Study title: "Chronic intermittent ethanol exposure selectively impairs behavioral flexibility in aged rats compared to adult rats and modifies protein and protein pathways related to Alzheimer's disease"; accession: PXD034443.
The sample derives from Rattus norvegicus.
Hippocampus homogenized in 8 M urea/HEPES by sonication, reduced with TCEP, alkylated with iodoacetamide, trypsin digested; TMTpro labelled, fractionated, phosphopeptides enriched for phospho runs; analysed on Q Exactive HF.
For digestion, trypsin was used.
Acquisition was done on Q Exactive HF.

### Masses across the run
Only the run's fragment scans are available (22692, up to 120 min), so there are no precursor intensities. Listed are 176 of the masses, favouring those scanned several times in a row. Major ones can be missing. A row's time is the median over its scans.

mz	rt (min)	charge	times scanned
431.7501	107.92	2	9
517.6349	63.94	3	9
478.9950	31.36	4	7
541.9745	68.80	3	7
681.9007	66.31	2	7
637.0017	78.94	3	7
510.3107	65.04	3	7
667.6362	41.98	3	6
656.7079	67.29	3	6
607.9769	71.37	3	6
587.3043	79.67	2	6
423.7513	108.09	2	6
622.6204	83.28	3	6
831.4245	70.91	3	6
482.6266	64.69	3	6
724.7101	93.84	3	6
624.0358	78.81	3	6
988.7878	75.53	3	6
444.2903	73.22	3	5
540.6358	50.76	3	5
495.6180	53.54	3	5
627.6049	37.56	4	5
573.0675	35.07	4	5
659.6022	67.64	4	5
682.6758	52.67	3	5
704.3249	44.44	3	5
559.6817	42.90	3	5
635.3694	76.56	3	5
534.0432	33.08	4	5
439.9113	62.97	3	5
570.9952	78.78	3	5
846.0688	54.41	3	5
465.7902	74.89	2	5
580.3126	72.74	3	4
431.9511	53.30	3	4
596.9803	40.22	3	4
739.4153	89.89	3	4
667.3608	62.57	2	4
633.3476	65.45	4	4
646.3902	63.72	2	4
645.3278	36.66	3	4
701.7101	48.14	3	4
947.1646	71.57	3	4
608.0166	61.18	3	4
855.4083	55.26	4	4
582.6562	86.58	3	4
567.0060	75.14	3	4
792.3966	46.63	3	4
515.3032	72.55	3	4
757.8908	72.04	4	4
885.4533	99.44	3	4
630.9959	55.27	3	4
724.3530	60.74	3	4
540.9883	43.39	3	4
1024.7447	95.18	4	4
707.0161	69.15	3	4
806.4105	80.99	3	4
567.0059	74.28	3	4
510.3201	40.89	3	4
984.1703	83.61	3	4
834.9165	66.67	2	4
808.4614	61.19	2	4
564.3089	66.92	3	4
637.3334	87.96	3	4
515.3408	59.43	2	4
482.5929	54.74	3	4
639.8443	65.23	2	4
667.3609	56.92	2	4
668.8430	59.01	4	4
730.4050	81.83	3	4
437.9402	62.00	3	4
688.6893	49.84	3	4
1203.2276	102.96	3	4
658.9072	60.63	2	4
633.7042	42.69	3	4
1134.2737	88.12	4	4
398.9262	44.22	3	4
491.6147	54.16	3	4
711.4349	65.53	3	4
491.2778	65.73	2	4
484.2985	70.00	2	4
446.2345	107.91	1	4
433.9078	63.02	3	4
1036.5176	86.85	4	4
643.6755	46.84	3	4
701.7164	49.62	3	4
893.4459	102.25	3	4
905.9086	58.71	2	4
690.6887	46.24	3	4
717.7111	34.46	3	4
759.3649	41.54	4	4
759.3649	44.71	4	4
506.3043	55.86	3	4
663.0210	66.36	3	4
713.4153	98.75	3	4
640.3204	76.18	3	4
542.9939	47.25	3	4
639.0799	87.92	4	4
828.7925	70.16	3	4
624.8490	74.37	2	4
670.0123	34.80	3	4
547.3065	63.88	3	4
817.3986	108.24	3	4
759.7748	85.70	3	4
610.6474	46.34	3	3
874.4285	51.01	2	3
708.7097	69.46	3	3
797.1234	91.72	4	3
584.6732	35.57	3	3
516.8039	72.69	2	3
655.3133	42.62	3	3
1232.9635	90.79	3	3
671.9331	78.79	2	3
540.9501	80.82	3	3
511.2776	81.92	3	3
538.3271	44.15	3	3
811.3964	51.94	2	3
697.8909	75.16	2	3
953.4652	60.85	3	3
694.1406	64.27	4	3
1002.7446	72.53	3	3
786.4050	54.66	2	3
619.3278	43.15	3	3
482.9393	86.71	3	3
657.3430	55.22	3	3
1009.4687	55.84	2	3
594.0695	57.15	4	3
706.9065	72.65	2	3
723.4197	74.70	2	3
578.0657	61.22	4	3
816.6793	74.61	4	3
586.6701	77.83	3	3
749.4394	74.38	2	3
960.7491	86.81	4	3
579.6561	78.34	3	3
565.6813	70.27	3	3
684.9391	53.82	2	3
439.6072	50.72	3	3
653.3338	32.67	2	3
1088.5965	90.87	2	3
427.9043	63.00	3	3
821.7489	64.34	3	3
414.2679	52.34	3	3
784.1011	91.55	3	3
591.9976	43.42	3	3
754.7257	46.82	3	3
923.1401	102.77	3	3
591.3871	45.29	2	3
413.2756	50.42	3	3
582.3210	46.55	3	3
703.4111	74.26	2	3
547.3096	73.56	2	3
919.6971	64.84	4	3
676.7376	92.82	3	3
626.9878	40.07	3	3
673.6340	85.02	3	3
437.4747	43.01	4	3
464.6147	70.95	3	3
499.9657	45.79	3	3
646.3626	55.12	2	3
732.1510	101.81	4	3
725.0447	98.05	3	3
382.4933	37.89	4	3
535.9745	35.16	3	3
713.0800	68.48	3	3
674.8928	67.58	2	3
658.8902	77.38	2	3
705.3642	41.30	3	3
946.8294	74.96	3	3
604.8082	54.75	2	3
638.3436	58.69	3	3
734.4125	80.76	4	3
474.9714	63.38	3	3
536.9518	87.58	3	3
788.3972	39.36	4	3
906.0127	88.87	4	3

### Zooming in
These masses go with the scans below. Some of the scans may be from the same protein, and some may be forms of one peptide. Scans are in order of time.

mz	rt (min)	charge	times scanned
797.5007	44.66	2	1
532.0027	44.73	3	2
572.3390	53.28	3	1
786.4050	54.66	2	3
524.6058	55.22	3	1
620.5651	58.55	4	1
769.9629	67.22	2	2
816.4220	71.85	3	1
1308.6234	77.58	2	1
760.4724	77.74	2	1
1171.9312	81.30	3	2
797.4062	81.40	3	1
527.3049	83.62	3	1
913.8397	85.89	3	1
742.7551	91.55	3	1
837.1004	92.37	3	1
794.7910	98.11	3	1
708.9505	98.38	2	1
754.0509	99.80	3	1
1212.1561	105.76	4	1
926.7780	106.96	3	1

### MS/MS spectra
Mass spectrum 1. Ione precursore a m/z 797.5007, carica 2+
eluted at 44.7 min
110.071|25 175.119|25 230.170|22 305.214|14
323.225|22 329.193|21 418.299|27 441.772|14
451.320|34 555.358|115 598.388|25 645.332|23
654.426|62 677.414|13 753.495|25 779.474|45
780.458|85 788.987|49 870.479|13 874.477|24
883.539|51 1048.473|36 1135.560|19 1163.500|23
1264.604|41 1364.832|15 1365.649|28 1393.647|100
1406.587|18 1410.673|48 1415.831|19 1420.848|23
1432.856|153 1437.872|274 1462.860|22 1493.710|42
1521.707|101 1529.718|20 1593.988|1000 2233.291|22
Proposed sequence: [TMTpro]-LHRERFK[TMTpro] (fair, 80%)
Peak annotations: y1+ at 451.320, y2+ at 598.388, y4+ at 883.539, b1+ at 418.299, b2+ at 555.358, precursor-NH3++ at 788.987, precursor+ at 1593.988, imm(H) at 110.071, tag ion at 305.214

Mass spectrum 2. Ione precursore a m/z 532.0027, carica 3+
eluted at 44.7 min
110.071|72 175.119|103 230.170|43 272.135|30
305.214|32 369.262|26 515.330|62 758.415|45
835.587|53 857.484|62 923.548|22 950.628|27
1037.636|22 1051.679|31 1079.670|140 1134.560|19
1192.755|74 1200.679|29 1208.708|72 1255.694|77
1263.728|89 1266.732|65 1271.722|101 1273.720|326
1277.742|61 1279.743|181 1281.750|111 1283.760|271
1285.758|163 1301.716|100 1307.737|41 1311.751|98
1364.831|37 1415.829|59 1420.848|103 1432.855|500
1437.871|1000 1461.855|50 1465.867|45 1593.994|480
Proposed sequence: [TMTpro]-K[TMTpro]VNEILNR (good, 90%)
Protein: Coiled-coil domain-containing protein 25 (Ccdc25, D4AAU6)
Peak annotations: y1+ at 175.119, y4+ at 515.330, y6+ at 758.415, y7+ at 857.484, b1++ at 369.262, b3+ at 950.628, b4+ at 1079.670, b5+ at 1192.755, y2-NH3+ at 272.135, a4+ at 1051.679, precursor+ at 1593.994, tag ion at 305.214

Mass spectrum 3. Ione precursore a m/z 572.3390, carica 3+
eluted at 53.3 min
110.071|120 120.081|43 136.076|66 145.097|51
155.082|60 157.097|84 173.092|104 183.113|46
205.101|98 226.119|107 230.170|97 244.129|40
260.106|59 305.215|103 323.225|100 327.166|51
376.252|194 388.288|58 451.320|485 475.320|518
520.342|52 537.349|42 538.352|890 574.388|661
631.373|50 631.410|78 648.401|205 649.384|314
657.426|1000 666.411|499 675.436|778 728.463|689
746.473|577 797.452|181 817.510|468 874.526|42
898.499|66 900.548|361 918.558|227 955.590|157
Proposed sequence: [TMTpro]-AVVTAATMQSK[TMTpro] (firm, 99%)
Protein: Metabotropic glutamate receptor 8 (Grm8, P70579)
Peak annotations: y1+ at 451.320, y2+ at 538.352, y3+ at 666.411, y4+ at 797.452, y5+ at 898.499, b1+ at 376.252, b2+ at 475.320, b3+ at 574.388, b4+ at 675.436, b5+ at 746.473, b6+ at 817.510, b7+ at 918.558, y2-H2O+ at 520.342, y3-H2O+ at 648.401, y3-NH3+ at 649.384, b4-H2O+ at 657.426, b5-H2O+ at 728.463, b7-H2O+ at 900.548, int(TA-CO) at 145.097, int(TA-H2O) at 155.082, int(TA) at 173.092, int(TAA-H2O) at 226.119, int(TAA) at 244.129, int(MQ) at 260.106, tag ion at 305.215

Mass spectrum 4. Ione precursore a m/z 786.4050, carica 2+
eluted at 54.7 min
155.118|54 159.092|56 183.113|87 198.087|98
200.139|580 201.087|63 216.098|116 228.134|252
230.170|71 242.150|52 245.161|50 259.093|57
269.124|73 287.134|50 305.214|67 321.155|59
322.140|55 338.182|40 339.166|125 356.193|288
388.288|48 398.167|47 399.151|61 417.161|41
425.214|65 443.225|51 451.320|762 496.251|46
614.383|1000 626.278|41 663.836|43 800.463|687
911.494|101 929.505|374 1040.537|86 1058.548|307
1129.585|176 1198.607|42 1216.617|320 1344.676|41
Proposed sequence: NLQSAEEWYK[TMTpro] (firm, 99%)
Protein: Alpha-internexin (Ina, P23565)
Peak annotations: y1+ at 451.320, y2+ at 614.383, y3+ at 800.463, y4+ at 929.505, y5+ at 1058.548, y6+ at 1129.585, y7+ at 1216.617, y8+ at 1344.676, b2+ at 228.134, b3+ at 356.193, b4+ at 443.225, y4-H2O+ at 911.494, y5-H2O+ at 1040.537, y7-H2O+ at 1198.607, y8-H2O++ at 663.836, b3-H2O+ at 338.182, b3-NH3+ at 339.166, b4-H2O+ at 425.214, b5-H2O+ at 496.251, b6-NH3+ at 626.278, a2+ at 200.139, int(QS-H2O) at 198.087, int(AE) at 201.087, int(QS) at 216.098, int(LQ) at 242.150, int(EE) at 259.093, int(QSA-H2O) at 269.124, int(QSA) at 287.134, int(SAEE) at 417.161, imm(W) at 159.092, tag ion at 305.214

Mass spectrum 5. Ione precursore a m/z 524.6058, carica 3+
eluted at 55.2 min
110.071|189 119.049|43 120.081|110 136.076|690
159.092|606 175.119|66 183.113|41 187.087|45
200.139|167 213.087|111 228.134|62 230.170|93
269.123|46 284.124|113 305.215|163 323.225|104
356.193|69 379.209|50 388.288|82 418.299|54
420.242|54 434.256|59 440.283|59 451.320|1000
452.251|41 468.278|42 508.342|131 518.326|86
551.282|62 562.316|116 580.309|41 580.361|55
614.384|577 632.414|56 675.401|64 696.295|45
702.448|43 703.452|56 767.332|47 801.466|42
Same neutral mass as scan 4, in a different charge state. Shared peaks include scan 4's b2+, b3+, y1+ and y2+.
Proposed sequence: NLQSAEEWYK[TMTpro] (tentative, 50%)
Protein: Alpha-internexin (Ina, P23565), if the peptide is right
Peak annotations: y1+ at 451.320, y2+ at 614.384, b2+ at 228.134, b3+ at 356.193, a2+ at 200.139, imm(Y) at 136.076, imm(W) at 159.092, tag ion at 305.215

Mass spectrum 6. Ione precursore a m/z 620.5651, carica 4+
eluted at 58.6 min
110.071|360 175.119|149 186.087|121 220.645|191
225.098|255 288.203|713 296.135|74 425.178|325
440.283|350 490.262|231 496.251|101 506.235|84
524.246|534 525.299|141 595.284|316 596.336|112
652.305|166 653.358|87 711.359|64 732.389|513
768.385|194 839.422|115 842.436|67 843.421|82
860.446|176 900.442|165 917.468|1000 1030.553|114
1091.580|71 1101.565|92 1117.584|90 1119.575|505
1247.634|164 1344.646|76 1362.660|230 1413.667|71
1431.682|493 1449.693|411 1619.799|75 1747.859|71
Proposed sequence: [TMTpro]-HSAEVAGYQDSIGQLESDLR (firm, 99%)
Protein: Alpha-internexin (Ina, P23565)
Peak annotations: y1+ at 175.119, y2+ at 288.203, y4+ at 490.262, y6+ at 732.389, y7+ at 860.446, y8+ at 917.468, y9+ at 1030.553, y10+ at 1117.584, b8+ at 1119.575, b9+ at 1247.634, b10+ at 1362.660, b11+ at 1449.693, b13+ at 1619.799, b14+ at 1747.859, y7-H2O+ at 842.436, y7-NH3+ at 843.421, y8-NH3+ at 900.442, b8-H2O+ at 1101.565, b10-H2O+ at 1344.646, b11-H2O+ at 1431.682, a8+ at 1091.580, int(GQ) at 186.087, imm(H) at 110.071

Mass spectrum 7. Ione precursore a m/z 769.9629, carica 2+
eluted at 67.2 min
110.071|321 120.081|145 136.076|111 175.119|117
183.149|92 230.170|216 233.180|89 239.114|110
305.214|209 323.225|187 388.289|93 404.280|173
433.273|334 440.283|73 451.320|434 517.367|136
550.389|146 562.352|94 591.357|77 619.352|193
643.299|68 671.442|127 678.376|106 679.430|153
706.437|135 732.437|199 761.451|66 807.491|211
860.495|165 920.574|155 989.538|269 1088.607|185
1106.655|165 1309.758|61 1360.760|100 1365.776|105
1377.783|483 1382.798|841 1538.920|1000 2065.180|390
Proposed sequence: [TMTpro]-QWLQEVK[TMTpro] (firm, 99%)
Protein: Aspartate aminotransferase, mitochondrial (Got2, P00507)
Peak annotations: y1+ at 451.320, y2+ at 550.389, y3+ at 679.430, y4+ at 807.491, y5+ at 920.574, y6+ at 1106.655, b1+ at 433.273, b2+ at 619.352, b3+ at 732.437, b4+ at 860.495, b5+ at 989.538, b6+ at 1088.607, a2+ at 591.357, precursor-NH3++ at 761.451, precursor+ at 1538.920, tag ion at 305.214

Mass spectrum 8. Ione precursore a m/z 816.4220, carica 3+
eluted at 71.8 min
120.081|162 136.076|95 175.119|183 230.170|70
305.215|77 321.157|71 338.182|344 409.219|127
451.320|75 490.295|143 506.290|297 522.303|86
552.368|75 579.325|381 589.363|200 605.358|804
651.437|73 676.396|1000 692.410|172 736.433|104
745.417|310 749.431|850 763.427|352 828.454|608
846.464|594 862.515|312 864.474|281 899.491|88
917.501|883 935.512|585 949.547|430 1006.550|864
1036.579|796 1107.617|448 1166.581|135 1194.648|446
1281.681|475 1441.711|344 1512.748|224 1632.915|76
Proposed sequence: [TMTpro]-SNVASTAAC[Carbamidomethyl]SSASSLGLGLAYR (firm, 99%)
Protein: Alpha-internexin (Ina, P23565)
Peak annotations: y1+ at 175.119, y2+ at 338.182, y3+ at 409.219, y4+ at 522.303, y5+ at 579.325, y6+ at 692.410, y7+ at 749.431, y8+ at 862.515, y9+ at 949.547, y10+ at 1036.579, y11+ at 1107.617, y12+ at 1194.648, y13+ at 1281.681, y14+ at 1441.711, y15+ at 1512.748, b2+ at 506.290, b3+ at 605.358, b4+ at 676.396, b5+ at 763.427, b6+ at 864.474, b7+ at 935.512, b8+ at 1006.550, b9+ at 1166.581, y2-NH3+ at 321.157, b5-H2O+ at 745.417, b6-H2O+ at 846.464, b7-H2O+ at 917.501, imm(Y) at 136.076, tag ion at 305.215

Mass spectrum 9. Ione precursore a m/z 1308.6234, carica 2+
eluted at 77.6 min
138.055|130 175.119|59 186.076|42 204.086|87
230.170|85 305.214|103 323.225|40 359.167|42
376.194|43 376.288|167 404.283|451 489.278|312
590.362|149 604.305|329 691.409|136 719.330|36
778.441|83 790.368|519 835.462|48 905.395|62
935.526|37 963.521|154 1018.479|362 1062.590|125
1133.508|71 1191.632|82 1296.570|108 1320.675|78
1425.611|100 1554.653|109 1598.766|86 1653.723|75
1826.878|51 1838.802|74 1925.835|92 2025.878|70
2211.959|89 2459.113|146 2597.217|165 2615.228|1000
Proposed sequence: [TMTpro]-VWTSGQVEEYDLDADDINSR (firm, 99%)
Protein: Aquaporin-1 (Aqp1, P29975)
Peak annotations: y1+ at 175.119, y3+ at 376.194, y4+ at 489.278, y5+ at 604.305, y6+ at 719.330, y7+ at 790.368, y8+ at 905.395, y9+ at 1018.479, y10+ at 1133.508, y11+ at 1296.570, y12+ at 1425.611, y13+ at 1554.653, y14+ at 1653.723, y16+ at 1838.802, y17+ at 1925.835, b1+ at 404.283, b2+ at 590.362, b3+ at 691.409, b4+ at 778.441, b5+ at 835.462, b6+ at 963.521, b7+ at 1062.590, b8+ at 1191.632, b9+ at 1320.675, b11+ at 1598.766, b13+ at 1826.878, y3-NH3+ at 359.167, a1+ at 376.288, a6+ at 935.526, tag ion at 305.214

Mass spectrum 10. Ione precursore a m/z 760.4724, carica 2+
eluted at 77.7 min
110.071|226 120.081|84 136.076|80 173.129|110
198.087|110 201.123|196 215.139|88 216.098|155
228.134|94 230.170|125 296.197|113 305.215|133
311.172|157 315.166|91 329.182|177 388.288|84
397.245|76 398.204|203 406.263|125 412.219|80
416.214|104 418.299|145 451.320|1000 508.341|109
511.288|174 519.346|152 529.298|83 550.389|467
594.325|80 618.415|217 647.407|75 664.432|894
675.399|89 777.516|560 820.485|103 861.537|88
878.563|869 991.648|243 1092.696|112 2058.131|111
Proposed sequence: ISLNTLTLNVK[TMTpro] (firm, 99%)
Protein: Flotillin-1 (Flot1, Q9Z1E1)
Peak annotations: y1+ at 451.320, y2+ at 550.389, y3+ at 664.432, y4+ at 777.516, y5+ at 878.563, y6+ at 991.648, y7+ at 1092.696, b2+ at 201.123, b5+ at 529.298, y3-NH3+ at 647.407, y5-NH3+ at 861.537, b3-H2O+ at 296.197, b5-H2O+ at 511.288, a2+ at 173.129, int(NT-H2O) at 198.087, int(TL) at 215.139, int(NT) at 216.098, int(LN) at 228.134, int(LNT-H2O) at 311.172, int(SLN) at 315.166, int(LNT) at 329.182, int(SLNT) at 416.214, tag ion at 305.215

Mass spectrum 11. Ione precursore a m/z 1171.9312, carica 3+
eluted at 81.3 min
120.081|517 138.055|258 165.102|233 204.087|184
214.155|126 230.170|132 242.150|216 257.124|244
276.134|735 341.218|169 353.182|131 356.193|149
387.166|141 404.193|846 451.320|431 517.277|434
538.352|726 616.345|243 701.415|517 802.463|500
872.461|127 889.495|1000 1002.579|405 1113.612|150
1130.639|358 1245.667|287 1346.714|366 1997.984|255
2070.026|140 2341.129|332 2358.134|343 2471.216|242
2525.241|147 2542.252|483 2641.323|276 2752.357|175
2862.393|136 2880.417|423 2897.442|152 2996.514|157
Proposed sequence: FQQLVQQVALGTMAHC[Carbamidomethyl]QNLTDQLSTYSK[TMTpro] (firm, 99%)
Protein: Elongation factor Ts, mitochondrial (Tsfm, Q9QYU2)
Peak annotations: y1+ at 451.320, y2+ at 538.352, y3+ at 701.415, y4+ at 802.463, y5+ at 889.495, y6+ at 1002.579, y7+ at 1130.639, y8+ at 1245.667, y9+ at 1346.714, y15+ at 2070.026, b2+ at 276.134, b3+ at 404.193, b4+ at 517.277, b5+ at 616.345, b7+ at 872.461, y7-NH3+ at 1113.612, y18-H2O+ at 2341.129, y20-H2O+ at 2525.241, y22-H2O+ at 2752.357, y23-H2O+ at 2880.417, b3-NH3+ at 387.166, int(QL-CO) at 214.155, int(QL) at 242.150, int(QQ) at 257.124, int(QLV) at 341.218, int(VQQ) at 356.193, imm(F) at 120.081

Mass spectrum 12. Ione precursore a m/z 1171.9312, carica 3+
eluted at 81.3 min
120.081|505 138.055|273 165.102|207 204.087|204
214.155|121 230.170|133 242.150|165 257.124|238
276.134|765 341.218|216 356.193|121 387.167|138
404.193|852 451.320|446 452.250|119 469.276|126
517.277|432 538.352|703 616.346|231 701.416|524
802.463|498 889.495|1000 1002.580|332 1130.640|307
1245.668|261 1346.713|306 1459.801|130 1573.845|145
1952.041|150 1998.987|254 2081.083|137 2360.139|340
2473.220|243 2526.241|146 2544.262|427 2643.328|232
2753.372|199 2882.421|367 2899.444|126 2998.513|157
Same precursor as scan 11 and at about the same time. Recurring here: scan 11's y2+, y3+, y4+, y5+, y6+, y7+, y8+ and y9+.
Proposed sequence: FQQLVQQVALGTMAHC[Carbamidomethyl]QNLTDQLSTYSK[TMTpro] (firm, 99%)
Protein: Elongation factor Ts, mitochondrial (Tsfm, Q9QYU2)
Peak annotations: y1+ at 451.320, y2+ at 538.352, y3+ at 701.416, y4+ at 802.463, y5+ at 889.495, y6+ at 1002.580, y7+ at 1130.640, y8+ at 1245.668, y9+ at 1346.713, y10+ at 1459.801, y11+ at 1573.845, y14+ at 1998.987, b2+ at 276.134, b3+ at 404.193, b4+ at 517.277, b5+ at 616.346, y20-NH3+ at 2526.241, y22-NH3+ at 2753.372, b3-NH3+ at 387.167, int(QL-CO) at 214.155, int(QL) at 242.150, int(QQ) at 257.124, int(QLV) at 341.218, int(VQQ) at 356.193, int(QQLV) at 469.276, imm(F) at 120.081

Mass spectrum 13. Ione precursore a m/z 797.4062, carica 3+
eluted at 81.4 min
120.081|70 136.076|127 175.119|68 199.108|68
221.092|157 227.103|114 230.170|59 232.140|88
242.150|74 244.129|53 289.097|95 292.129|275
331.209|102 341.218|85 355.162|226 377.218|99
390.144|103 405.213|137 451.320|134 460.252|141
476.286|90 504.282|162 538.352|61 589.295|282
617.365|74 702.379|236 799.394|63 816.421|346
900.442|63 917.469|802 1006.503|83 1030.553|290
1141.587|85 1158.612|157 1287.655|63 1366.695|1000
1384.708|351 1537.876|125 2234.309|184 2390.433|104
Proposed sequence: YGALVIC[Carbamidomethyl]QTPEQITNLEEVGR (firm, 99%)
Protein: Elongation factor Ts, mitochondrial (Tsfm, Q9QYU2)
Peak annotations: y1+ at 175.119, y2+ at 232.140, y3+ at 331.209, y4+ at 460.252, y5+ at 589.295, y6+ at 702.379, y7+ at 816.421, y8+ at 917.469, y9+ at 1030.553, y10+ at 1158.612, y11+ at 1287.655, y12+ at 1384.708, b2+ at 221.092, b3+ at 292.129, b4+ at 405.213, b5+ at 504.282, b6+ at 617.365, b9+ at 1006.503, y7-NH3+ at 799.394, y8-NH3+ at 900.442, y10-NH3+ at 1141.587, y12-H2O+ at 1366.695, a4+ at 377.218, a5+ at 476.286, int(TP) at 199.108, int(PE) at 227.103, int(QI) at 242.150, int(C[Carbamidomethyl]Q) at 289.097, int(GALV) at 341.218, int(PEQ) at 355.162, int(C[Carbamidomethyl]QT) at 390.144, imm(Y) at 136.076

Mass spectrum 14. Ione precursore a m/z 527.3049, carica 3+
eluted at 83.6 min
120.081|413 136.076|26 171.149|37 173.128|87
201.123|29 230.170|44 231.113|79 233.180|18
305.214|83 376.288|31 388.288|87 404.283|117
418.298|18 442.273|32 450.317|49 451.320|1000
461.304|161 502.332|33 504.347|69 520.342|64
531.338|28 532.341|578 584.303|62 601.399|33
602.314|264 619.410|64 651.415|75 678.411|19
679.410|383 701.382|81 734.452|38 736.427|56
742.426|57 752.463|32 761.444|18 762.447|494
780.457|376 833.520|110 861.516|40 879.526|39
Proposed sequence: [TMTpro]-VGAFTVVC[Trioxidation]K[TMTpro] (good, 90%)
Protein: Aspartate aminotransferase, mitochondrial (Got2, P00507)
Peak annotations: y1+ at 451.320, y2+ at 602.314, y3+ at 701.382, b1+ at 404.283, b2+ at 461.304, b3+ at 532.341, b4+ at 679.410, b5+ at 780.457, b6+ at 879.526, y2-H2O+ at 584.303, b5-H2O+ at 762.447, b6-H2O+ at 861.516, a1+ at 376.288, a3+ at 504.347, a4+ at 651.415, a5+ at 752.463, int(TV-CO) at 173.128, int(TV) at 201.123, imm(F) at 120.081, tag ion at 305.214

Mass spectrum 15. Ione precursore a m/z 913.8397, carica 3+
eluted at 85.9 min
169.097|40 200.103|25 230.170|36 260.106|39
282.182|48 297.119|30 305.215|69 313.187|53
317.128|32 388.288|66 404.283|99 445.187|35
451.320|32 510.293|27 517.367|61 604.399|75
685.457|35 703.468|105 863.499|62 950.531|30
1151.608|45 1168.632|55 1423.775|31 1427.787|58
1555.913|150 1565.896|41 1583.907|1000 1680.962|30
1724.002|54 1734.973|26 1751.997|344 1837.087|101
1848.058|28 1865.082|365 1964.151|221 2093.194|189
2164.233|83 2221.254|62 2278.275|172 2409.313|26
Proposed sequence: [TMTpro]-VLSVC[Carbamidomethyl]SSNK[TMTpro]PAIVEAGGMQAL (firm, 99%)
Protein: Catenin beta-1 (Ctnnb1, Q9WU82)
Peak annotations: b1+ at 404.283, b2+ at 517.367, b3+ at 604.399, b4+ at 703.468, b5+ at 863.499, b6+ at 950.531, b8+ at 1151.608, b9+ at 1583.907, b10+ at 1680.962, b11+ at 1751.997, b12+ at 1865.082, b13+ at 1964.151, b14+ at 2093.194, b15+ at 2164.233, b16+ at 2221.254, b17+ at 2278.275, b18+ at 2409.313, y3-H2O+ at 313.187, b4-H2O+ at 685.457, b9-H2O+ at 1565.896, b11-NH3+ at 1734.973, b12-NH3+ at 1848.058, a9+ at 1555.913, a11+ at 1724.002, a12+ at 1837.087, int(PA) at 169.097, int(QA) at 200.103, int(VC[Carbamidomethyl]) at 260.106, int(PAI) at 282.182, int(GMQ) at 317.128, int(PAIVE) at 510.293, tag ion at 305.215

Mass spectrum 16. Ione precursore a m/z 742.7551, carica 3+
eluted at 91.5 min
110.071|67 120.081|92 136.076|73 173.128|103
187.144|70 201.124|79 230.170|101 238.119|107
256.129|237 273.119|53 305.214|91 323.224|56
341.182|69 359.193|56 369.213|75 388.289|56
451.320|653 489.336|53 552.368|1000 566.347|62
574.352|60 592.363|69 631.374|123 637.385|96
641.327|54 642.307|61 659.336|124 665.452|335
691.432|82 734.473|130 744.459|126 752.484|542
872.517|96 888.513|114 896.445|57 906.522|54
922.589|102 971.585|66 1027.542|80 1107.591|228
Proposed sequence: ATTLSNAVSSLASTGLSLTK[TMTpro] (good, 90%)
Protein: Phosphatidylinositol-binding clathrin assembly protein (Picalm, O55012)
Peak annotations: y1+ at 451.320, y2+ at 552.368, y3+ at 665.452, y4+ at 752.484, y6+ at 922.589, b7+ at 659.336, y4-H2O+ at 734.473, b3-H2O+ at 256.129, b4-H2O+ at 369.213, b7-H2O+ at 641.327, b7-NH3+ at 642.307, b11-H2O+ at 1027.542, int(LS-CO) at 173.128, int(LS) at 201.124, int(SNA) at 273.119, int(SSLA) at 359.193, tag ion at 305.214

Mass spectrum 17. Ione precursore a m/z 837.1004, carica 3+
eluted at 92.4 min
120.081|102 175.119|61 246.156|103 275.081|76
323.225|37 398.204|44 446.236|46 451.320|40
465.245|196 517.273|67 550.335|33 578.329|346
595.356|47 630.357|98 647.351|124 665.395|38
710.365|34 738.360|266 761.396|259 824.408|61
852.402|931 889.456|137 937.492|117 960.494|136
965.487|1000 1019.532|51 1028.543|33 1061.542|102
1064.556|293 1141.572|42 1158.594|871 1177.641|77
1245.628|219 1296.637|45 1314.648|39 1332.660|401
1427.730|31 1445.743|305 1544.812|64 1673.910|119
Proposed sequence: [TMTpro]-C[Carbamidomethyl]LC[Carbamidomethyl]NLVLSSPTAQMLAAEAR (firm, 99%)
Protein: Chaperone Ric-8A (Ric8a, Q80ZG1)
Peak annotations: y1+ at 175.119, y2+ at 246.156, y4+ at 446.236, y5+ at 517.273, y6+ at 630.357, y7+ at 761.396, y8+ at 889.456, y9+ at 960.494, y10+ at 1061.542, y11+ at 1158.594, y12+ at 1245.628, y13+ at 1332.660, y14+ at 1445.743, y15+ at 1544.812, b1+ at 465.245, b2+ at 578.329, b3+ at 738.360, b4+ at 852.402, b5+ at 965.487, b6+ at 1064.556, b7+ at 1177.641, y11-NH3+ at 1141.572, y13-H2O+ at 1314.648, y14-H2O+ at 1427.730, a2+ at 550.335, a3+ at 710.365, a4+ at 824.408, a5+ at 937.492, int(C[Carbamidomethyl]N) at 275.081, int(PTAQ) at 398.204

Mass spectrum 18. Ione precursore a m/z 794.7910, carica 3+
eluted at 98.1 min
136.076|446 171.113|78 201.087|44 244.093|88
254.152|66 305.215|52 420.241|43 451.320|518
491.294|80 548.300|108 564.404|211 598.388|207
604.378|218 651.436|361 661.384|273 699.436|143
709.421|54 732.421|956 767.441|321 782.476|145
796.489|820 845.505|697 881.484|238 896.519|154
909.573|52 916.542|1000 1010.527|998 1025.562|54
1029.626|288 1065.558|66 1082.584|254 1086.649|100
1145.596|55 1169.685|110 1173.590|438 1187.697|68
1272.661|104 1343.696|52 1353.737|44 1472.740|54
Proposed sequence: [TMTpro]-DQLALAIGTLGENMSLK[TMTpro] (firm, 99%)
Protein: Elongation factor Ts, mitochondrial (Tsfm, Q9QYU2)
Peak annotations: y1+ at 451.320, y2+ at 564.404, y3+ at 651.436, y4+ at 782.476, y5+ at 896.519, y6+ at 1025.562, y7+ at 1082.584, y10+ at 1353.737, b1+ at 420.241, b2+ at 548.300, b3+ at 661.384, b4+ at 732.421, b5+ at 845.505, b6+ at 916.542, b7+ at 1029.626, b8+ at 1086.649, b9+ at 1187.697, y7-NH3+ at 1065.558, b9-H2O+ at 1169.685, int(IG) at 171.113, int(EN) at 244.093, tag ion at 305.215

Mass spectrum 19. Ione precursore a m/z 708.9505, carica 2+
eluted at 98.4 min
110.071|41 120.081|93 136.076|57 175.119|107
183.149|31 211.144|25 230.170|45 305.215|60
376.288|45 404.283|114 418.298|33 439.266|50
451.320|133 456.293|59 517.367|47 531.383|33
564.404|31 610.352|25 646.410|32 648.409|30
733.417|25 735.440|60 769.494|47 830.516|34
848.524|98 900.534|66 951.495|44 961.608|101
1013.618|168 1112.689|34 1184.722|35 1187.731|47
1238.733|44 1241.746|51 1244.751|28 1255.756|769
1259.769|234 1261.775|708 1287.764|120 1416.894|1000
Proposed sequence: [TMTpro]-VLMSLLPLAR (firm, 99%)
Protein: Phospholipase (Pld2, F1LPQ4)
Peak annotations: y1+ at 175.119, y4+ at 456.293, y7+ at 769.494, y8+ at 900.534, y9+ at 1013.618, b1+ at 404.283, b2+ at 517.367, b3+ at 648.409, b4+ at 735.440, b5+ at 848.524, b6+ at 961.608, y4-NH3+ at 439.266, b5-H2O+ at 830.516, a1+ at 376.288, precursor+ at 1416.894, tag ion at 305.215

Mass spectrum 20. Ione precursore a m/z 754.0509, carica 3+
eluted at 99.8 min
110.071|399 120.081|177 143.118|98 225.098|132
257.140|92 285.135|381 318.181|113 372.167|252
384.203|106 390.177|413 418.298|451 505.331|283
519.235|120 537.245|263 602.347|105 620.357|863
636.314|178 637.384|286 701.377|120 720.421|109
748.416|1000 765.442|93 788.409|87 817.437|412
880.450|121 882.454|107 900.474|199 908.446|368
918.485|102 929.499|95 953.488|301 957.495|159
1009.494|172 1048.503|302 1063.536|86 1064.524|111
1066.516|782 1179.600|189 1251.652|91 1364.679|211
Proposed sequence: [TMTpro]-LSDQC[Carbamidomethyl]TGLQGFLVFHSF (firm, 99%)
Protein: Tubulin alpha-4A chain (Tuba4a, Q5XIF6)
Peak annotations: y3+ at 390.177, y4+ at 537.245, y5+ at 636.314, y8+ at 953.488, y11+ at 1251.652, b1+ at 418.298, b2+ at 505.331, b3+ at 620.357, b4+ at 748.416, b5+ at 908.446, b6+ at 1009.494, b7+ at 1066.516, b8+ at 1179.600, b10+ at 1364.679, y3-H2O+ at 372.167, y4-H2O+ at 519.235, y9-H2O+ at 1063.536, y9-NH3+ at 1064.524, b3-H2O+ at 602.347, b7-H2O+ at 1048.503, a4+ at 720.421, a5+ at 880.450, int(HS) at 225.098, int(FH-CO) at 257.140, int(FH) at 285.135, int(GFL) at 318.181, int(VFH) at 384.203, imm(H) at 110.071, imm(F) at 120.081

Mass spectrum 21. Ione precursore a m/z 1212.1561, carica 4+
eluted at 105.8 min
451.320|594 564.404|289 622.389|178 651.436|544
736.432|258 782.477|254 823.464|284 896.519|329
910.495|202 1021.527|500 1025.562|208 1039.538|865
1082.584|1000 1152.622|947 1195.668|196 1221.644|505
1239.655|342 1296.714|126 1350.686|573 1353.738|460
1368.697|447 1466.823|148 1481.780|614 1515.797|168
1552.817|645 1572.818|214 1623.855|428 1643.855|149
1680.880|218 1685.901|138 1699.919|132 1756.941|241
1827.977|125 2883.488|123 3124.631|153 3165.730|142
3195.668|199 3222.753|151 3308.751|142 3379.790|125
Against scan 18, this peptide measures about 2463.24 Da heavier. The peaks in common include scan 18's y1+, y2+, y3+, y4+, y5+, y6+, y7+ and y10+. Shifted by that mass: scan 18's b1+ to 2883.488 (b23+ here), b3+ to 3124.631 (b25+ here), b4+ to 3195.668 (b26+ here), b5+ to 3308.751 (b27+ here), b6+ to 3379.790 (b28+ here).
Proposed sequence: [TMTpro]-GFLNSSELSELAAGPDGEGSLK[TMTpro]DQLALAIGTLGENMSLK[TMTpro] (firm, 99%)
Protein: Elongation factor Ts, mitochondrial (Tsfm, Q9QYU2)
Peak annotations: y1+ at 451.320, y2+ at 564.404, y3+ at 651.436, y4+ at 782.477, y5+ at 896.519, y6+ at 1025.562, y7+ at 1082.584, y8+ at 1195.668, y9+ at 1296.714, y10+ at 1353.738, y11+ at 1466.823, y25+ at 3165.730, y26+ at 3222.753, b3+ at 622.389, b4+ at 736.432, b5+ at 823.464, b6+ at 910.495, b7+ at 1039.538, b8+ at 1152.622, b9+ at 1239.655, b10+ at 1368.697, b11+ at 1481.780, b12+ at 1552.817, b13+ at 1623.855, b14+ at 1680.880, b23+ at 2883.488, b25+ at 3124.631, b26+ at 3195.668, b27+ at 3308.751, b28+ at 3379.790, b7-H2O+ at 1021.527, b9-H2O+ at 1221.644, b10-H2O+ at 1350.686

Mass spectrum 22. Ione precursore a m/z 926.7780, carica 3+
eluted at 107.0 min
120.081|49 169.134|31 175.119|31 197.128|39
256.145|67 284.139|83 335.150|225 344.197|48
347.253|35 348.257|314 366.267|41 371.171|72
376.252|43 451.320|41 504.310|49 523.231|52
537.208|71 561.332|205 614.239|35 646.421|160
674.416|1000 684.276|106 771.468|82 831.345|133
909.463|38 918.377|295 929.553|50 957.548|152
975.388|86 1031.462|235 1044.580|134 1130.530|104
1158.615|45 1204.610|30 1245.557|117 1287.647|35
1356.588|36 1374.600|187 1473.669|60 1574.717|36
Proposed sequence: [TMTpro]-AQGLPWSC[Carbamidomethyl]TVEDVLSFFSDC[Carbamidomethyl]R (firm, 99%)
Protein: G-rich sequence factor 1 (Grsf1, A0A8I6G4I5)
Peak annotations: y1+ at 175.119, y2+ at 335.150, y4+ at 537.208, y5+ at 684.276, y6+ at 831.345, y7+ at 918.377, y8+ at 1031.462, y9+ at 1130.530, y10+ at 1245.557, y11+ at 1374.600, y12+ at 1473.669, y13+ at 1574.717, b1+ at 376.252, b2+ at 504.310, b3+ at 561.332, b4+ at 674.416, b5+ at 771.468, b6+ at 957.548, b7+ at 1044.580, b8+ at 1204.610, y11-H2O+ at 1356.588, b9-H2O+ at 1287.647, a1+ at 348.257, a4+ at 646.421, a6+ at 929.553, int(PW-CO) at 256.145, int(PW) at 284.139, int(PWS) at 371.171, imm(F) at 120.081

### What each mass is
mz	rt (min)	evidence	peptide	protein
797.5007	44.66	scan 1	[TMTpro]-LHRERFK[TMTpro] (uncertain)	-
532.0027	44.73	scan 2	[TMTpro]-K[TMTpro]VNEILNR	Ccdc25
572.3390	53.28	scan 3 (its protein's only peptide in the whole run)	[TMTpro]-AVVTAATMQSK[TMTpro]	Grm8 (rests on one peptide)
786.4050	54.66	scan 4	NLQSAEEWYK[TMTpro]	Ina
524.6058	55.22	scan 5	NLQSAEEWYK[TMTpro] (uncertain)	Ina, if the peptide is right
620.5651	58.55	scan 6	[TMTpro]-HSAEVAGYQDSIGQLESDLR	Ina
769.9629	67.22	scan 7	[TMTpro]-QWLQEVK[TMTpro]	Got2
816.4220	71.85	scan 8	[TMTpro]-SNVASTAAC[Carbamidomethyl]SSASSLGLGLAYR	Ina
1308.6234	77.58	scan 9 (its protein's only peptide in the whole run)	[TMTpro]-VWTSGQVEEYDLDADDINSR	Aqp1 (rests on one peptide)
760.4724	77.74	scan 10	ISLNTLTLNVK[TMTpro]	Flot1
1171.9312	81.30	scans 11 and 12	FQQLVQQVALGTMAHC[Carbamidomethyl]QNLTDQLSTYSK[TMTpro]	Tsfm
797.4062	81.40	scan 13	YGALVIC[Carbamidomethyl]QTPEQITNLEEVGR	Tsfm
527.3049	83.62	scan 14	[TMTpro]-VGAFTVVC[Trioxidation]K[TMTpro]	Got2
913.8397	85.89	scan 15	[TMTpro]-VLSVC[Carbamidomethyl]SSNK[TMTpro]PAIVEAGGMQAL	Ctnnb1
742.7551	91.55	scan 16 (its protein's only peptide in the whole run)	ATTLSNAVSSLASTGLSLTK[TMTpro]	Picalm (rests on one peptide)
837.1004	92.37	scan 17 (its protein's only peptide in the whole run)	[TMTpro]-C[Carbamidomethyl]LC[Carbamidomethyl]NLVLSSPTAQMLAAEAR	Ric8a (rests on one peptide)
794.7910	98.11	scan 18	[TMTpro]-DQLALAIGTLGENMSLK[TMTpro]	Tsfm
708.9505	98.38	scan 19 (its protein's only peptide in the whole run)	[TMTpro]-VLMSLLPLAR	Pld2 (rests on one peptide)
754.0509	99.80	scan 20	[TMTpro]-LSDQC[Carbamidomethyl]TGLQGFLVFHSF	Tuba4a
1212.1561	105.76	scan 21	[TMTpro]-GFLNSSELSELAAGPDGEGSLK[TMTpro]DQLALAIGTLGENMSLK[TMTpro]	Tsfm
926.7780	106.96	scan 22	[TMTpro]-AQGLPWSC[Carbamidomethyl]TVEDVLSFFSDC[Carbamidomethyl]R	Grsf1

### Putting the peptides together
- Scans 4, 6 and 8: 3 peptides of Alpha-internexin (Ina, P23565). These scans cover residues 46-67, 279-288 and 347-366 of its 505 residues. Scan 5 may belong here too.
- Scans 7 and 14: 2 peptides of Aspartate aminotransferase, mitochondrial (Got2, P00507). These scans cover residues 288-296 and 339-345 of its 430 residues.
- Scans 11, 12, 13, 18 and 21: 4 peptides of Elongation factor Ts, mitochondrial (Tsfm, Q9QYU2). These scans cover residues 133-199 and 233-253 of its 324 residues.